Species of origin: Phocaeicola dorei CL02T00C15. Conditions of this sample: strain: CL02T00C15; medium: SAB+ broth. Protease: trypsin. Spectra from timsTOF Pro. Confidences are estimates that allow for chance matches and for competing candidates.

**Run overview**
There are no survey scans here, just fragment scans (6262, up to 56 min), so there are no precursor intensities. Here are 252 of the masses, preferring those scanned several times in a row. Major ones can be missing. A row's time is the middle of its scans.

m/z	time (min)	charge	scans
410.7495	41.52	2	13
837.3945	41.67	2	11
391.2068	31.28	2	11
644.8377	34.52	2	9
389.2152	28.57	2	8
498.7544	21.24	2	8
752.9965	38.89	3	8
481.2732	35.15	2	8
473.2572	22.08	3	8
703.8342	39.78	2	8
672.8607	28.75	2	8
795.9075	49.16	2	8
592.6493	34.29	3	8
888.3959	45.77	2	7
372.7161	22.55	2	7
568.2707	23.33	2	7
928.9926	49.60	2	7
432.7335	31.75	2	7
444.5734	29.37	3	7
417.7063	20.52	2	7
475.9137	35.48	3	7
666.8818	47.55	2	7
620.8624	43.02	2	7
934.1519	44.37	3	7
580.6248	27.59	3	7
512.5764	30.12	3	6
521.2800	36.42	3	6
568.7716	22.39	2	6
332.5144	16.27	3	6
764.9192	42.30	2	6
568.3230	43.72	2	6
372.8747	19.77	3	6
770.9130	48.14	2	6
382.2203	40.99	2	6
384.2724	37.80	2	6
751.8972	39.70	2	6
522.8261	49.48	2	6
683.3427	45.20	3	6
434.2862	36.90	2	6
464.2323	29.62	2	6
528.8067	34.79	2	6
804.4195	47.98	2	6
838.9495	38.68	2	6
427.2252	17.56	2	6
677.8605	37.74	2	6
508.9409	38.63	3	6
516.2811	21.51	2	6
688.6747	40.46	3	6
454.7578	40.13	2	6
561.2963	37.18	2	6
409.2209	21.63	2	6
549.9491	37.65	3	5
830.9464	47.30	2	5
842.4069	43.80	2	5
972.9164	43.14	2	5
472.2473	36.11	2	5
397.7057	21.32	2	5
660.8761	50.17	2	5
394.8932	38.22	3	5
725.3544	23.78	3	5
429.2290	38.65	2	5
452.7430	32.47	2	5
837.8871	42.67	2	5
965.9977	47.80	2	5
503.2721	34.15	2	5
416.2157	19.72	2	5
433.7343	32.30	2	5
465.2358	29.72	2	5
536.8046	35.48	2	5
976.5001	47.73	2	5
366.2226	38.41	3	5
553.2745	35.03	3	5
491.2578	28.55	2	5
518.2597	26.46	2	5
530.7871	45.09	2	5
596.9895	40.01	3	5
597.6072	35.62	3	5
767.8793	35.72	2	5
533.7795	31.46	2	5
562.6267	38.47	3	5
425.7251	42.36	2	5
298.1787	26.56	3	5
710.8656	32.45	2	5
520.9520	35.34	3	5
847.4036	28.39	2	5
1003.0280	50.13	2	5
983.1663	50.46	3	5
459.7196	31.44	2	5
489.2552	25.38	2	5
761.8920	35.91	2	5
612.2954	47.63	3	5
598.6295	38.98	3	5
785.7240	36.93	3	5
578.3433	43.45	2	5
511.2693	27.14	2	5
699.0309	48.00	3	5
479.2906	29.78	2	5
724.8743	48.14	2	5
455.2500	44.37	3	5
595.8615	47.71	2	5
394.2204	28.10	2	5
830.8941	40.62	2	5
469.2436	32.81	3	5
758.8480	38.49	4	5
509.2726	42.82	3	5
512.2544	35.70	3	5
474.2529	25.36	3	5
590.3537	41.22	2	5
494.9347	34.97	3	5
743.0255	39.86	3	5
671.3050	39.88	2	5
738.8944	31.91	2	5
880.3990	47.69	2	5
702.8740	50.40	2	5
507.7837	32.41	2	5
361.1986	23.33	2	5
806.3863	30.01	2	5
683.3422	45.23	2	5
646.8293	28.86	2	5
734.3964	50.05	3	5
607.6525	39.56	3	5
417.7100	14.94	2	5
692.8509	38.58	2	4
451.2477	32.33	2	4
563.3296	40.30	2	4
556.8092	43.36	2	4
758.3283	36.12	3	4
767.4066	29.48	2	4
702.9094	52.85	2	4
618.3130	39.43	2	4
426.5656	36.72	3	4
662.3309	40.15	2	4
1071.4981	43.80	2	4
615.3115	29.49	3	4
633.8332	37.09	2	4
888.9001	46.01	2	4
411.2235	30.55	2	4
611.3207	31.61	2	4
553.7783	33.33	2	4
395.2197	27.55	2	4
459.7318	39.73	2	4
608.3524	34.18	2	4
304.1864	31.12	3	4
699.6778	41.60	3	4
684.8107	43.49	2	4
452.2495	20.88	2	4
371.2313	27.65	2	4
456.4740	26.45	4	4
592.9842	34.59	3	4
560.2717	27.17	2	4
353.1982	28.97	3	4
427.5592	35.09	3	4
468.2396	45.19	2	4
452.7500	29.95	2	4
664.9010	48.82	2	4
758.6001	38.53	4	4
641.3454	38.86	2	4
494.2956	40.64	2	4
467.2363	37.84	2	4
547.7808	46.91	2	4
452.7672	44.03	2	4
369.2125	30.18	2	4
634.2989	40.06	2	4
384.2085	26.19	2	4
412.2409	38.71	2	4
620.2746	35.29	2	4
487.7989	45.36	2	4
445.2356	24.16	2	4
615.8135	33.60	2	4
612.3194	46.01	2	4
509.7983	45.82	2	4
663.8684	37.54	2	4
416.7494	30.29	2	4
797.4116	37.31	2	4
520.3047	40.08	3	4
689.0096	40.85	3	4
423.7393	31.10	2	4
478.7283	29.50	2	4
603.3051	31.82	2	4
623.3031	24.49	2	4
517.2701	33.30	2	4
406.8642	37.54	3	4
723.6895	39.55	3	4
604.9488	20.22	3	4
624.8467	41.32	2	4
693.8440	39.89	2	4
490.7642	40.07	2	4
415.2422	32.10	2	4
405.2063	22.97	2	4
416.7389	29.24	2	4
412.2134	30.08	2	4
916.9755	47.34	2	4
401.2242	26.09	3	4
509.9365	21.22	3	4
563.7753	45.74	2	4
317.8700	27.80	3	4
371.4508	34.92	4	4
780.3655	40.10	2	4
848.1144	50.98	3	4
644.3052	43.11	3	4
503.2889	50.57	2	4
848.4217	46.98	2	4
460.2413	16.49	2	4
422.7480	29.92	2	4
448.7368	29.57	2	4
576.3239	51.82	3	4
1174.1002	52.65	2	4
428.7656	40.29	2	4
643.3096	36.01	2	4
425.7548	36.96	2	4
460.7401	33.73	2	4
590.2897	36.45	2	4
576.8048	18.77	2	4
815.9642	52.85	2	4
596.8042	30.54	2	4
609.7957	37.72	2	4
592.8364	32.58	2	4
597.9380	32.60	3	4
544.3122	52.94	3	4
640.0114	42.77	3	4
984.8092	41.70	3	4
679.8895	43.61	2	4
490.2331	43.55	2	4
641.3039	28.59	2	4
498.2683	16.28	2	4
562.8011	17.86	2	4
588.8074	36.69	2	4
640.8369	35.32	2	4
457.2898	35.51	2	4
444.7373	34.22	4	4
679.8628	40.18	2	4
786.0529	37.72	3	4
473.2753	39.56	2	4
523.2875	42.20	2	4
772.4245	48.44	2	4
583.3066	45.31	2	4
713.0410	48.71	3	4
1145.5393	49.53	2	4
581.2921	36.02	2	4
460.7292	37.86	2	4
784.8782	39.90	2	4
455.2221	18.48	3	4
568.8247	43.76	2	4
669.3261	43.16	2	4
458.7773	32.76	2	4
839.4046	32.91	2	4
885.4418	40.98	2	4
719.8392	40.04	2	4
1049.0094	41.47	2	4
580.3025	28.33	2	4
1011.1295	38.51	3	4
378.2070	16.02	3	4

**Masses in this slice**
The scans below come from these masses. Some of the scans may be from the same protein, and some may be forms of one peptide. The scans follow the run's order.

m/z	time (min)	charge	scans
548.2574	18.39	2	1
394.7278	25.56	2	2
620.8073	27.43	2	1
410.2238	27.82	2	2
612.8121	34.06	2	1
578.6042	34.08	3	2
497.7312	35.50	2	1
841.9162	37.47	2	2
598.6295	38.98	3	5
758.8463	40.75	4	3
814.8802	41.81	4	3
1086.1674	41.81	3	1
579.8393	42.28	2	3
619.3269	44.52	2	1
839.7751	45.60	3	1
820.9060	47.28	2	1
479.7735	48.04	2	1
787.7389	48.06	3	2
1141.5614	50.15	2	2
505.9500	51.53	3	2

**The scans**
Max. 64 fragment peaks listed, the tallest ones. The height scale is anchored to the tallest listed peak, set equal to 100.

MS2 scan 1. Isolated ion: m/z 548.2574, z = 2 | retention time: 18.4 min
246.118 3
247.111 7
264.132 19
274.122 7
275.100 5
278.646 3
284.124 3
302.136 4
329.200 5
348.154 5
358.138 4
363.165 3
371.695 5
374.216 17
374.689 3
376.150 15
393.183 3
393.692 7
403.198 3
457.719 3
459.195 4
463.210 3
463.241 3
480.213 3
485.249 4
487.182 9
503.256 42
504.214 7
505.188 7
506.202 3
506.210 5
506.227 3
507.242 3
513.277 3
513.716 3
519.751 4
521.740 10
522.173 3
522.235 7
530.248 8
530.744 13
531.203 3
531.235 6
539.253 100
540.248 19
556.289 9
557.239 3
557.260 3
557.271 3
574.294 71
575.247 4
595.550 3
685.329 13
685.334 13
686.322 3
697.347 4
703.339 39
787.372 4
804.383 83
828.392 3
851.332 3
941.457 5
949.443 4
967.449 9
Assignment: QYTEAEQAR
Posterior probability: 99%
Annotation:
y3: 374.216
y4: 503.256
y5: 574.294
y6: 703.339
y7: 804.383
y8: 967.449
b3: 393.183
y4-H2O: 485.249
y5-H2O: 556.289
y5-NH3: 557.271
y5-H2O++: 278.646
y6-H2O: 685.329
y6-NH3: 686.322
y7-NH3: 787.372
y7-H2O++: 393.692
y8-H2O: 949.443
b2-H2O: 274.122
b2-NH3: 275.100
b3-NH3: 376.150
b4-H2O: 504.214
b4-NH3: 505.188
b5-H2O: 575.247
a2: 264.132
precursor-H2O++: 539.253
int(TEA-H2O): 284.124
int(TEA): 302.136

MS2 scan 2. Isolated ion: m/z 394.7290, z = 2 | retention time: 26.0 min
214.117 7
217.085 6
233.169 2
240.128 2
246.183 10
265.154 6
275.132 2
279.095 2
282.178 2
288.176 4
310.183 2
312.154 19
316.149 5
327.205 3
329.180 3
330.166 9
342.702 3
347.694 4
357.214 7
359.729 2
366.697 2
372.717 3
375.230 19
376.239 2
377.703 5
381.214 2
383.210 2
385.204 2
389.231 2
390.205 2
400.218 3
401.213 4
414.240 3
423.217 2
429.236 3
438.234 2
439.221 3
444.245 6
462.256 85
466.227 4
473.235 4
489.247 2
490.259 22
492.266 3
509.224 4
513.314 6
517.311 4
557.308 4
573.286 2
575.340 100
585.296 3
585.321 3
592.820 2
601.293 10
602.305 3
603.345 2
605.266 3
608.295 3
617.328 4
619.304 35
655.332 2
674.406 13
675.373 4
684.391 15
Assignment: NVISEVK
Posterior probability: 98%
Annotation:
y2: 246.183
y3: 375.230
y4: 462.256
y5: 575.340
y5++: 288.176
y6: 674.406
b2: 214.117
b3: 327.205
b4: 414.240
y3-H2O: 357.214
y4-H2O: 444.245
b3-NH3: 310.183
int(SE): 217.085
int(ISE): 330.166
int(VISE): 429.236

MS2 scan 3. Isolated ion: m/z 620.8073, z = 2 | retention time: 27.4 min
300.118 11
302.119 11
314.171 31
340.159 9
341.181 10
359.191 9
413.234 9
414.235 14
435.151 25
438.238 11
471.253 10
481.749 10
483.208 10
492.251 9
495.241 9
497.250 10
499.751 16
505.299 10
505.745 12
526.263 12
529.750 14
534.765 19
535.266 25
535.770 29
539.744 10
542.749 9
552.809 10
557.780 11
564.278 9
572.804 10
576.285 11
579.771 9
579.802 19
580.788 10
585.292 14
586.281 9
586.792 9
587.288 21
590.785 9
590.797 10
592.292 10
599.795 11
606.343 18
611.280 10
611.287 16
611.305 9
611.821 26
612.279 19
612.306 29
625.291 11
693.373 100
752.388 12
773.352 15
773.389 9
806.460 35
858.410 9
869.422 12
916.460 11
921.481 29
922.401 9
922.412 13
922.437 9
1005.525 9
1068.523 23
Assignment: ATM(+15.99)DISTGSLTK
Posterior probability: 99%
Annotation:
y5: 505.299
y6: 606.343
y7: 693.373
y8: 806.460
y9: 921.481
y10: 1068.523
y10++: 534.765
y11++: 585.292
b4: 435.151
y11-H2O++: 576.285
b3-H2O: 302.119
precursor-NH3++: 612.306
int(ISTG): 359.191
y10++ M+1: 535.266
y10++ M+2: 535.770

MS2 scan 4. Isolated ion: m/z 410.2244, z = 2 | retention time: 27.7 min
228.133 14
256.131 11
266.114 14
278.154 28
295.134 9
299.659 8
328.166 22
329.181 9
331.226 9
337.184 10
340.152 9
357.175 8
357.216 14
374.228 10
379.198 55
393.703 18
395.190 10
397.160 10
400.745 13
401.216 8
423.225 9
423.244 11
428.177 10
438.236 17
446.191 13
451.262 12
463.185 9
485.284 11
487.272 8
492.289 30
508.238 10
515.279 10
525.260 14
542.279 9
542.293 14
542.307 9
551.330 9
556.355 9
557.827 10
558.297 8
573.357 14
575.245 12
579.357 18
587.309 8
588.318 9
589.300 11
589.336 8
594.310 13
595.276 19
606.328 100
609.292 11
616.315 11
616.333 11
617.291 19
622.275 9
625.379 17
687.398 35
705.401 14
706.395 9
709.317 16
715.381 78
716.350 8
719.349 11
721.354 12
Assignment: NVNITMK
Posterior probability: 99%
Annotation:
y2: 278.154
y3: 379.198
y4: 492.289
y5: 606.328
y6: 705.401
b3: 328.166
b5: 542.293
y5-H2O: 588.318
y5-NH3: 589.300
y6-H2O: 687.398
b5-NH3: 525.260
precursor-H2O++: 401.216
int(NIT): 329.181

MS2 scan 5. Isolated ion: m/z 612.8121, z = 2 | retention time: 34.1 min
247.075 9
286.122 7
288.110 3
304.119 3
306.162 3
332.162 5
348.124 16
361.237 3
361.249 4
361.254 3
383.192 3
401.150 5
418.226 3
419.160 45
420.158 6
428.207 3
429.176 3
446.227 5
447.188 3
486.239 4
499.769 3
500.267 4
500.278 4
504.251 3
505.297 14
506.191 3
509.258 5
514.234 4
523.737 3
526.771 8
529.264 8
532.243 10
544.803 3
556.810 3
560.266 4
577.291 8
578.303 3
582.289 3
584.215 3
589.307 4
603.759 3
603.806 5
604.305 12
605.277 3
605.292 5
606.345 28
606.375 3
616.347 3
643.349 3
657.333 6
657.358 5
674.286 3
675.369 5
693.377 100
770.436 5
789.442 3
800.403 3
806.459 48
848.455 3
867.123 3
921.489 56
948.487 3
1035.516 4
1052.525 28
Against scan 3, this peptide measures about 15.99 Da lighter. Recurring here: scan 3's y5, y6, y7, y8 and y9. Shifted by that mass, divided by the ion's charge: that scan's b4 to 419.160, y10 to 1052.525, y10++ to 526.771, y11++ to 577.291.
Assignment: ATMDISTGSLTK
Posterior probability: 99%
Annotation:
y5: 505.297
y6: 606.345
y7: 693.377
y8: 806.459
y9: 921.489
y10: 1052.525
y10++: 526.771
y11++: 577.291
b4: 419.160
b5: 532.243
y7-H2O: 675.369
y8-NH3: 789.442
b3-H2O: 286.122
b4-H2O: 401.150
b5-H2O: 514.234
a5: 504.251
precursor-H2O++: 603.806
int(MD): 247.075
int(TMD): 348.124
int(MDIS): 447.188

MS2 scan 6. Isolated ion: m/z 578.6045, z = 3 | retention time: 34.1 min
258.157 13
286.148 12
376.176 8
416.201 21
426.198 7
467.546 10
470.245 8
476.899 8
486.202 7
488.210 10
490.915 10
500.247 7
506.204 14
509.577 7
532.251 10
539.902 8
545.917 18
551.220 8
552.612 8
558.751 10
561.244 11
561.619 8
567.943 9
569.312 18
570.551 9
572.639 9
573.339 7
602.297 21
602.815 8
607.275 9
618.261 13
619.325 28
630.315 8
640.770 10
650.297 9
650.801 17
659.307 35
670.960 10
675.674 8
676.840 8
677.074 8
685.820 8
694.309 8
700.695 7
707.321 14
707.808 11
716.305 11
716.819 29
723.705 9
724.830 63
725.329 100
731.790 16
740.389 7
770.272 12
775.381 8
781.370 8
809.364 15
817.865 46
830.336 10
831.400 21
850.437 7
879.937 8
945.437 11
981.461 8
Assignment: VWMDKENPDFGNGPK
Posterior probability: 90%
Annotation:
y6: 619.325
y8: 831.400
y8++: 416.201
y9: 945.437
y12++: 659.307
y13++: 724.830
y14++: 817.865
y6-NH3: 602.297
y12-H2O++: 650.297
y12-NH3++: 650.801
y13-NH3++: 716.305
y14-NH3++: 809.364
a2: 258.157
y13++ M+1: 725.329

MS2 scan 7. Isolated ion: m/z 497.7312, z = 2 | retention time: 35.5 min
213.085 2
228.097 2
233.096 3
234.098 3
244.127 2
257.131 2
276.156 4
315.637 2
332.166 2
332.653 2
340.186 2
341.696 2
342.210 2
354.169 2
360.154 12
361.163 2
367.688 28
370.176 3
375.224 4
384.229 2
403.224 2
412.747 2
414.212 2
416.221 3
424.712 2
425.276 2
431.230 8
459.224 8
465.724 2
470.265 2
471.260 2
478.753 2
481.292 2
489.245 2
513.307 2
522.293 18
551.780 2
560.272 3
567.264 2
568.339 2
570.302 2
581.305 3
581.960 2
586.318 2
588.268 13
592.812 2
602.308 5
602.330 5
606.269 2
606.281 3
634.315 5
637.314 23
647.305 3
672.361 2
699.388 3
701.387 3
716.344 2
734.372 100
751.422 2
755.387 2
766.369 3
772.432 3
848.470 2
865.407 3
Assignment: EMPDFVEK
Posterior probability: 99%
Annotation:
y2: 276.156
y3: 375.224
y4: 522.293
y5: 637.314
y6: 734.372
y6++: 367.688
y7: 865.407
a2: 233.096
int(PD): 213.085
int(PDF): 360.154
int(PDFV): 459.224
int(PDFVE): 588.268

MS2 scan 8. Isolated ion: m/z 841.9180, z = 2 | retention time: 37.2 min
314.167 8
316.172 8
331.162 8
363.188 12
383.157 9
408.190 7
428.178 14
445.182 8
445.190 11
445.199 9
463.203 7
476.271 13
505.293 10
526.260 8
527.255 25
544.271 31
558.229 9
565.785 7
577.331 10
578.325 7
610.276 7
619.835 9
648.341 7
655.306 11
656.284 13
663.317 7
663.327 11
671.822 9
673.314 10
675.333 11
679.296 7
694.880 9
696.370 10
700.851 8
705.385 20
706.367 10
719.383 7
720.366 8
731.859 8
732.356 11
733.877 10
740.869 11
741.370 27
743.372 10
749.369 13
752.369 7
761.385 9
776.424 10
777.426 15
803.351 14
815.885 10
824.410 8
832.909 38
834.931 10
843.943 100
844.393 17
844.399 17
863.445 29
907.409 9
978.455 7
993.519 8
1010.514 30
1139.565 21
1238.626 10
Assignment: TTAGNVEFSAGATLTDK
Posterior probability: 99%
Annotation:
y3: 363.188
y4: 476.271
y7: 705.385
y8: 776.424
y9: 863.445
y10: 1010.514
y11: 1139.565
y12: 1238.626
y15++: 740.869
b4: 331.162
b5: 445.199
b6: 544.271
b7: 673.314
b9: 907.409
b10: 978.455
y15-H2O++: 731.859
y15-NH3++: 732.356
b5-NH3: 428.178
b6-H2O: 526.260
b6-NH3: 527.255
b7-H2O: 655.306
b7-NH3: 656.284
b8-NH3: 803.351
precursor-H2O++: 832.909

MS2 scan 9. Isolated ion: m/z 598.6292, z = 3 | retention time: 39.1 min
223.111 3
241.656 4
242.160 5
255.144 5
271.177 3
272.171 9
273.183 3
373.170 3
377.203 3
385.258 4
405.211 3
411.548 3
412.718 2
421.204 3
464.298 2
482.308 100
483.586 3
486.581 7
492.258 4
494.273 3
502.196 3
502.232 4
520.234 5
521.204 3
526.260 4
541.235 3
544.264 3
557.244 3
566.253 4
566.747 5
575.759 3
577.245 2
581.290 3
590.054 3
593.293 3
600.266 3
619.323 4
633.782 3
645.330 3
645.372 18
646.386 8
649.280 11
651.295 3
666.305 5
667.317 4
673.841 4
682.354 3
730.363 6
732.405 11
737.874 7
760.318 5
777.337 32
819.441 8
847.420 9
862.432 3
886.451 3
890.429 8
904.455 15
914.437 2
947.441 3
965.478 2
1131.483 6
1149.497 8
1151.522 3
Assignment: KEFDEQLGDSYPIPR
Posterior probability: 99%
Annotation:
y2: 272.171
y3: 385.258
y4: 482.308
y4++: 241.656
y5: 645.372
y6: 732.405
y7: 847.420
y8: 904.455
b3: 405.211
b4: 520.234
b5: 649.280
b6: 777.337
b7: 890.429
b8: 947.441
b10: 1149.497
y2-NH3: 255.144
y4-H2O: 464.298
y8-H2O: 886.451
b4-H2O: 502.232
b6-NH3: 760.318
b10-H2O: 1131.483
b10-H2O++: 566.253
b10-NH3++: 566.747
a7: 862.432
int(LGDS): 373.170

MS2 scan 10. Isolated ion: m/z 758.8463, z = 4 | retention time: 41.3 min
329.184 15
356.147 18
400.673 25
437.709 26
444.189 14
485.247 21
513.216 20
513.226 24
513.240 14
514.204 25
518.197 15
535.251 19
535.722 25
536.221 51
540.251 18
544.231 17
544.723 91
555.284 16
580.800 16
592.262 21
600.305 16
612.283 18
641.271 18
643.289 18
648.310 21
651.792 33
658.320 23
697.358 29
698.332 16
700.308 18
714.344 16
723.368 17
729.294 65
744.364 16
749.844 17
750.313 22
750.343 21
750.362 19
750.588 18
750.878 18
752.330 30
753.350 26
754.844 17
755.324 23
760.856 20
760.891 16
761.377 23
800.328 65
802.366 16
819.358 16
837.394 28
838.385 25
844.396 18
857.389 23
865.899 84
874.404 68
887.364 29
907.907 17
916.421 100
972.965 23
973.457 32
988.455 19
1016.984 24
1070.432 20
Assignment: no reliable match

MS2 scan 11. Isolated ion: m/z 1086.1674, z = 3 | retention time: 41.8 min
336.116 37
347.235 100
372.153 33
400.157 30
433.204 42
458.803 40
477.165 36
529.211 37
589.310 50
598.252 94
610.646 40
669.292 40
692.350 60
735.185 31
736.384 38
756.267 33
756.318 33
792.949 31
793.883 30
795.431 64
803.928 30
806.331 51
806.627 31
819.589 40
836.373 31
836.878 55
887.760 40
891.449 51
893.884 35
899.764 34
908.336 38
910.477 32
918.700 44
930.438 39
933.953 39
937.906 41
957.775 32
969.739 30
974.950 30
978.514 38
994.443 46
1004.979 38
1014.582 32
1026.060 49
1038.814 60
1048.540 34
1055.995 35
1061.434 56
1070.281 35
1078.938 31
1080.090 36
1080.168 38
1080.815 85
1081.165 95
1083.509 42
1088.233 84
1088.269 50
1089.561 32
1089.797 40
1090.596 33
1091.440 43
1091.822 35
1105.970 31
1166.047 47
Assignment: GYDYVASQNHIPYYDSPYVNDPHDVSIK
Posterior probability: 90%
Annotation:
y3: 347.235
y7: 795.431
y8: 910.477
y12++: 692.350
y17++: 1004.979
b3: 336.116
b5: 598.252
b6: 669.292
b7: 756.318
b14++: 836.373
b15++: 893.884
precursor-H2O+++: 1080.168
b14++ M+1: 836.878

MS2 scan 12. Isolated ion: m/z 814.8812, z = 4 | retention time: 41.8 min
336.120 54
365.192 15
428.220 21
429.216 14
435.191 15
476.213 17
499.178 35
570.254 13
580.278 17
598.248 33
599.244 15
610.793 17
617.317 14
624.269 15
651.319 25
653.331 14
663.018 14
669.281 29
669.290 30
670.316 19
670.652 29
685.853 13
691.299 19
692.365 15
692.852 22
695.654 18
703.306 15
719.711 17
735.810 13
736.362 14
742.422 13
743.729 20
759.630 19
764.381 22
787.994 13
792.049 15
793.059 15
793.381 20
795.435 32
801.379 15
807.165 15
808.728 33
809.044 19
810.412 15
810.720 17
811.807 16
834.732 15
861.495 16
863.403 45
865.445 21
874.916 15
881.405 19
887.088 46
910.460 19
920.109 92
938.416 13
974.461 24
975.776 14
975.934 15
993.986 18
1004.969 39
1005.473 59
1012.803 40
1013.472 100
The same neutral mass as scan 11, at another charge and at about the same time. Shared peaks include scan 11's b3, b5, b6, y7, y8 and y17++.
Assignment: GYDYVASQNHIPYYDSPYVNDPHDVSIK
Posterior probability: 90%
Annotation:
y7: 795.435
y8: 910.460
y14++: 793.381
y15++: 874.916
y17++: 1004.969
y17+++: 670.316
y22+++: 863.403
y23+++: 887.088
y24+++: 920.109
y25+++: 974.461
y26+++: 1012.803
b3: 336.120
b4: 499.178
b5: 598.248
b6: 669.290
a5: 570.254
int(NHI): 365.192
y17+++ M+1: 670.652
y17++ M+1: 1005.473

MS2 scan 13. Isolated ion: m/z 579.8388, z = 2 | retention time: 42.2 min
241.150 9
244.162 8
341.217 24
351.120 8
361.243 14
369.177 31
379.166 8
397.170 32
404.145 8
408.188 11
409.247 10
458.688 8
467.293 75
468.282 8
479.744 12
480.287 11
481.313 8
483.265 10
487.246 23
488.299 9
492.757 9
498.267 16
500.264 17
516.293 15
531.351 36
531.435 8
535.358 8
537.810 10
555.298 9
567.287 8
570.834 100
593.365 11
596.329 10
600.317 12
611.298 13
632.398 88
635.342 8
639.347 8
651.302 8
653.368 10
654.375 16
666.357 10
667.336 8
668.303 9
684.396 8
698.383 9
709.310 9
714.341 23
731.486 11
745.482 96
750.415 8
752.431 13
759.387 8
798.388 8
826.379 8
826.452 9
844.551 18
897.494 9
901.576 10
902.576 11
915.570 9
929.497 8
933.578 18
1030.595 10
Assignment: QEGVLTGITLK
Posterior probability: 99%
Annotation:
y3: 361.243
y5: 531.351
y6: 632.398
y7: 745.482
y8: 844.551
y9: 901.576
b4-NH3: 397.170
b6-NH3: 611.298
b7-H2O: 667.336
precursor-H2O++: 570.834
y9 M+1: 902.576

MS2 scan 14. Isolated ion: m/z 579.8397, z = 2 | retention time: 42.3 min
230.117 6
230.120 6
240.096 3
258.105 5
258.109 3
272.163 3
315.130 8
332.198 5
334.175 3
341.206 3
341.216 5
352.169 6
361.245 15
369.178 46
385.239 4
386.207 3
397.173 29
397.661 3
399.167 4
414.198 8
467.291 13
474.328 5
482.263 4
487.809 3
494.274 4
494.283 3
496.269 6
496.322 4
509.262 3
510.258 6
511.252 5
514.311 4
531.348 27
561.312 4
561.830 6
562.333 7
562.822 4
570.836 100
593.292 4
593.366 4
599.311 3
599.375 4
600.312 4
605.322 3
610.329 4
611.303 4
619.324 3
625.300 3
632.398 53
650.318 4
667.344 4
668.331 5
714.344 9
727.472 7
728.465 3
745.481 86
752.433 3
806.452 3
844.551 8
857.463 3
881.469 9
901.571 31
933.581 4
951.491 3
Same precursor as scan 13 and at about the same time. Shared peaks include that scan's y3, y5, y6, y7, y8 and y9.
Assignment: QEGVLTGITLK
Posterior probability: 99%
Annotation:
y3: 361.245
y4: 474.328
y5: 531.348
y6: 632.398
y7: 745.481
y8: 844.551
y9: 901.571
b2: 258.109
b3: 315.130
b4: 414.198
y7-H2O: 727.472
b2-H2O: 240.096
b4-NH3: 397.173
b5-NH3: 510.258
b6-NH3: 611.303
b7-H2O: 667.344
b7-NH3: 668.331
b9-H2O: 881.469
precursor-H2O++: 570.836

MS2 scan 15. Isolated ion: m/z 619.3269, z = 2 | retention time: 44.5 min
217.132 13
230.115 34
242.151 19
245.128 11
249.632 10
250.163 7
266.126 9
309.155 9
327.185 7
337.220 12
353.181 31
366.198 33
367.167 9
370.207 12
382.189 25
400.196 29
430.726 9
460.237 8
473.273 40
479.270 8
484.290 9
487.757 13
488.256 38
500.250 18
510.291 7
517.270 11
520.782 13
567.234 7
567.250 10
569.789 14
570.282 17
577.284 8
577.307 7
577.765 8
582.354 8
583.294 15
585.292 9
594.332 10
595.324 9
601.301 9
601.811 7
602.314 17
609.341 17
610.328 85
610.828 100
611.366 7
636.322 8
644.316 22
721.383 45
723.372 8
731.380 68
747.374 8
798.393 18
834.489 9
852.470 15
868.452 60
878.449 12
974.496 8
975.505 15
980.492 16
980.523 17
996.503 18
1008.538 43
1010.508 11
Assignment: QLQFTFPAGTK
Posterior probability: 90%
Annotation:
y5: 473.273
y7: 721.383
y8: 868.452
y9: 996.503
b2: 242.151
b3: 370.207
b4: 517.270
b3-NH3: 353.181
b4-NH3: 500.250
b5-NH3: 601.301
b6-H2O: 747.374
precursor-H2O++: 610.328
precursor-NH3++: 610.828

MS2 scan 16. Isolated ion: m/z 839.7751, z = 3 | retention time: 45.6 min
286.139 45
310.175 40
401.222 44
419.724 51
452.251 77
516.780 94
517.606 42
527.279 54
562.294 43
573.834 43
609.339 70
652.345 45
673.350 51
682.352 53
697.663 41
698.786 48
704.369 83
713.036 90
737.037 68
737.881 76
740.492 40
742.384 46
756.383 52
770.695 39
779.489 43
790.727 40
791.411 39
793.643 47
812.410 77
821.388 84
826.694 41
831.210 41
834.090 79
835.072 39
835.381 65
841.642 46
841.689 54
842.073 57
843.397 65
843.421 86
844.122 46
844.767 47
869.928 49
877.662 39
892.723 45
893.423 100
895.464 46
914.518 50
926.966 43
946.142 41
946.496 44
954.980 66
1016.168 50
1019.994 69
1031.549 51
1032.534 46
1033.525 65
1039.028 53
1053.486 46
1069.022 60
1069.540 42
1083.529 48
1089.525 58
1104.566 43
Assignment: RFAVTEPLESDQLHDITIAAYK
Posterior probability: 90%
Annotation:
y2: 310.175
y4: 452.251
y9: 1031.549
y13++: 737.881
b6: 704.369
b7++: 401.222
b8: 914.518
b14++: 812.410
b15++: 869.928
b18++: 1033.525
b20++: 1104.566
precursor-NH3+++: 834.090

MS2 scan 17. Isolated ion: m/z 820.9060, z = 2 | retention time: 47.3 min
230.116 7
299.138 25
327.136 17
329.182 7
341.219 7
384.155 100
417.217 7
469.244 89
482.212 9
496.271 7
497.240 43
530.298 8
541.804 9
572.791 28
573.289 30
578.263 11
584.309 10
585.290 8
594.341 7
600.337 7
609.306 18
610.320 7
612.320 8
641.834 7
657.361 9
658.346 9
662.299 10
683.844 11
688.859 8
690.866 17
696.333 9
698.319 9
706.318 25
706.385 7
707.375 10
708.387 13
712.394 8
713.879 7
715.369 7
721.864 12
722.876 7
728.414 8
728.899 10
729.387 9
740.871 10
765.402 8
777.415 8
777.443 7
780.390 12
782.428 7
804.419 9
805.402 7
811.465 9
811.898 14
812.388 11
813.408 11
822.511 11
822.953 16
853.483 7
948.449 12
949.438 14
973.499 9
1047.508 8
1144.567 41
Assignment: YYGLPVEIGAGQMDK
Posterior probability: 99%
Annotation:
y5: 578.263
y7: 706.318
y9: 948.449
y10: 1047.508
y11: 1144.567
y11++: 572.791
b2: 327.136
b3: 384.155
b4: 497.240
a2: 299.138
a4: 469.244
precursor-H2O++: 811.898
precursor-NH3++: 812.388
y11++ M+1: 573.289

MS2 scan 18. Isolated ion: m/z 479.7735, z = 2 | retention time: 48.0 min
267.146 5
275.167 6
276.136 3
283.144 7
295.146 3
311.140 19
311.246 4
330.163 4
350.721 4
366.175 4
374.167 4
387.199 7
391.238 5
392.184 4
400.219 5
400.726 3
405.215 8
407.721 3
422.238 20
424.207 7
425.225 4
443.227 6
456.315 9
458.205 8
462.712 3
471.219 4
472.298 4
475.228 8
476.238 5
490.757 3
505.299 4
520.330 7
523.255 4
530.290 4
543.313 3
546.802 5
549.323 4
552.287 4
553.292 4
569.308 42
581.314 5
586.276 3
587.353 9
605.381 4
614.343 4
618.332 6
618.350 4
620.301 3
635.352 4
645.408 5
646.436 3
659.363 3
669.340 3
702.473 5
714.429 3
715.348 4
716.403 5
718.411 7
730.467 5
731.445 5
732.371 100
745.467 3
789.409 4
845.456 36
Assignment: LLYFFQK
Posterior probability: 99%
Annotation:
y2: 275.167
y3: 422.238
y4: 569.308
y5: 732.371
y6: 845.456
y3-NH3: 405.215
y5-NH3: 715.348
int(FQ): 276.136
int(YF-CO): 283.144
int(FF): 295.146
int(YF): 311.140
int(YFF): 458.205

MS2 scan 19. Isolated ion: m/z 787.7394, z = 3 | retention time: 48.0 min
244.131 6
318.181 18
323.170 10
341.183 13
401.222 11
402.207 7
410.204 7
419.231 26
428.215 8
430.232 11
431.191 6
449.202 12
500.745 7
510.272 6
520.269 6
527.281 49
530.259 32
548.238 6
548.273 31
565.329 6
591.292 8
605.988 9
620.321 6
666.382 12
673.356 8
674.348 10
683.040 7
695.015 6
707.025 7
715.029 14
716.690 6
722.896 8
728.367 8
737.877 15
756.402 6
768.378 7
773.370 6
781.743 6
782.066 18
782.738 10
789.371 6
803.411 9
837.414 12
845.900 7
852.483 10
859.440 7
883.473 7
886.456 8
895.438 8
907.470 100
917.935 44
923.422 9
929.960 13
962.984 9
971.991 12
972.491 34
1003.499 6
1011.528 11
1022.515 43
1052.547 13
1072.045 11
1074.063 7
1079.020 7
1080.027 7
Assignment: FAVTEPLESDQLHDITIAAYK
Posterior probability: 90%
Annotation:
y5: 565.329
y6: 666.382
y13++: 737.877
y16++: 907.470
y17++: 971.991
y18++: 1022.515
y19++: 1072.045
b3: 318.181
b4: 419.231
b5: 548.273
y17-H2O++: 962.984
b4-H2O: 401.222
b5-H2O: 530.259
precursor-H2O+++: 781.743
precursor-NH3+++: 782.066

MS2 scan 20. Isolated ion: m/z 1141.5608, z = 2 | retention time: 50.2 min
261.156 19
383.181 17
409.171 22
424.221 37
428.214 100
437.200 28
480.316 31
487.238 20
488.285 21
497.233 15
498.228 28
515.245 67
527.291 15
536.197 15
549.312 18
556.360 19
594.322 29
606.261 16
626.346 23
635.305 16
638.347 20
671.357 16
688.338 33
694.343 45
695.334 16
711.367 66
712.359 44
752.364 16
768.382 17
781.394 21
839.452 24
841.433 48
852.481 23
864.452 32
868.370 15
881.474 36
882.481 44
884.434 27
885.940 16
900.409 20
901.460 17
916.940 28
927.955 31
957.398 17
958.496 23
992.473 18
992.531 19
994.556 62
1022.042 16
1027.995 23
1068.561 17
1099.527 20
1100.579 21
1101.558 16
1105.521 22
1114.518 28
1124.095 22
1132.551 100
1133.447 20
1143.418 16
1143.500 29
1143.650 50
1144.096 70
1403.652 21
Assignment: QVAESPVGLIATTDDDFVYNK
Posterior probability: 99%
Annotation:
y2: 261.156
y3: 424.221
y7: 900.409
y16++: 884.434
y17++: 927.955
y18++: 992.473
y19++: 1027.995
b4: 428.214
b5: 515.245
b7: 711.367
b8: 768.382
b9: 881.474
b10: 994.556
b5-H2O: 497.233
b5-NH3: 498.228
b7-NH3: 694.343
b9-NH3: 864.452
precursor-H2O++: 1132.551
int(PVGLI): 480.316

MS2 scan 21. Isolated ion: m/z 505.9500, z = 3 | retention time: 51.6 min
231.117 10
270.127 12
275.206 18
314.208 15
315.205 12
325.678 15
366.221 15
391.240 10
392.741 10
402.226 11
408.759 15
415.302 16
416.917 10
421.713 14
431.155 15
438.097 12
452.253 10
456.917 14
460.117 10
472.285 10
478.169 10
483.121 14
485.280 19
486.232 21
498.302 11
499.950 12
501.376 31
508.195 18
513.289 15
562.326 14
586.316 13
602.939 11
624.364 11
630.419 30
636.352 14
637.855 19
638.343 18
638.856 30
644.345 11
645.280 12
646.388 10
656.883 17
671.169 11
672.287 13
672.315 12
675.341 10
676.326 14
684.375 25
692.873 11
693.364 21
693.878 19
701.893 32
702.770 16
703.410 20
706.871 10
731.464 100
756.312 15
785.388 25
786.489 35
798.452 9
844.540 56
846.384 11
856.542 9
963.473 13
Assignment: LQDEWLTELLKK
Posterior probability: 99%
Annotation:
y2: 275.206
y4: 501.376
y5: 630.419
y6: 731.464
y7: 844.540
y10++: 637.855
y11++: 701.893
b5: 672.287
b6: 785.388
y11-H2O++: 692.873
y11-NH3++: 693.364
precursor-H2O+++: 499.950
int(DEW): 431.155

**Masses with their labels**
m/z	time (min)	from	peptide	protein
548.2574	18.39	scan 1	QYTEAEQAR	SusD/RagB family nutrient-binding outer membrane lipoprotein (A0A0K2HFU7)
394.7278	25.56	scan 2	NVISEVK	SusD/RagB family nutrient-binding outer membrane lipoprotein (A0A0K2HFU7)
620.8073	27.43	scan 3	ATM(+15.99)DISTGSLTK	Fimbrillin family protein (A0A4Q5I0Q9)
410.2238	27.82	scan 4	NVNITMK	Fimbrillin family protein (A0A4Q5I0Q9)
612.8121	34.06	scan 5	ATMDISTGSLTK	Fimbrillin family protein (A0A4Q5I0Q9)
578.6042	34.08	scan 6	VWMDKENPDFGNGPK	SusD/RagB family nutrient-binding outer membrane lipoprotein (A0A0K2HFU7)
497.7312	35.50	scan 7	EMPDFVEK	SusD/RagB family nutrient-binding outer membrane lipoprotein (A0A0K2HFU7)
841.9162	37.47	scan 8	TTAGNVEFSAGATLTDK	Fimbrillin family protein (A0A4Q5I0Q9)
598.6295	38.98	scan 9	KEFDEQLGDSYPIPR	SusD/RagB family nutrient-binding outer membrane lipoprotein (A0A0K2HFU7)
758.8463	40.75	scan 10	unassigned	-
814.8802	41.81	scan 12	GYDYVASQNHIPYYDSPYVNDPHDVSIK	SusD/RagB family nutrient-binding outer membrane lipoprotein (A0A0K2HFU7)
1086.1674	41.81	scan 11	GYDYVASQNHIPYYDSPYVNDPHDVSIK	SusD/RagB family nutrient-binding outer membrane lipoprotein (A0A0K2HFU7)
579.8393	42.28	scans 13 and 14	QEGVLTGITLK	Fimbrillin family protein (A0A4Q5I0Q9)
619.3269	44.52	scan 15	QLQFTFPAGTK	Fimbrillin family protein (A0A4Q5I0Q9)
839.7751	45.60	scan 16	RFAVTEPLESDQLHDITIAAYK	SusD/RagB family nutrient-binding outer membrane lipoprotein (A0A0K2HFU7)
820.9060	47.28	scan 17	YYGLPVEIGAGQMDK	SusD/RagB family nutrient-binding outer membrane lipoprotein (A0A0K2HFU7)
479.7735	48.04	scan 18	LLYFFQK	SusD/RagB family nutrient-binding outer membrane lipoprotein (A0A0K2HFU7)
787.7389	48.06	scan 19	FAVTEPLESDQLHDITIAAYK	SusD/RagB family nutrient-binding outer membrane lipoprotein (A0A0K2HFU7)
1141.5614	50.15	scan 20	QVAESPVGLIATTDDDFVYNK	SusD/RagB family nutrient-binding outer membrane lipoprotein (A0A0K2HFU7)
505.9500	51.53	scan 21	LQDEWLTELLKK	SusD/RagB family nutrient-binding outer membrane lipoprotein (A0A0K2HFU7)

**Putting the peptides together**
- Scans 1, 2, 6, 7, 9, 11, 12, 16, 17, 18, 19, 20 and 21: 12 peptides of SusD/RagB family nutrient-binding outer membrane lipoprotein (CE91St7_06630, A0A0K2HFU7). These scans cover residues 147-155, 239-259, 291-297, 314-328, 347-361, 465-504, 555-591 and 613-627 of its 628 residues.
- Scans 3, 4, 5, 8, 13, 14 and 15: 5 peptides of Fimbrillin family protein (F2Y51_11580, A0A4Q5I0Q9). These scans cover residues 144-150, 168-178, 190-218 and 247-257 of its 304 residues.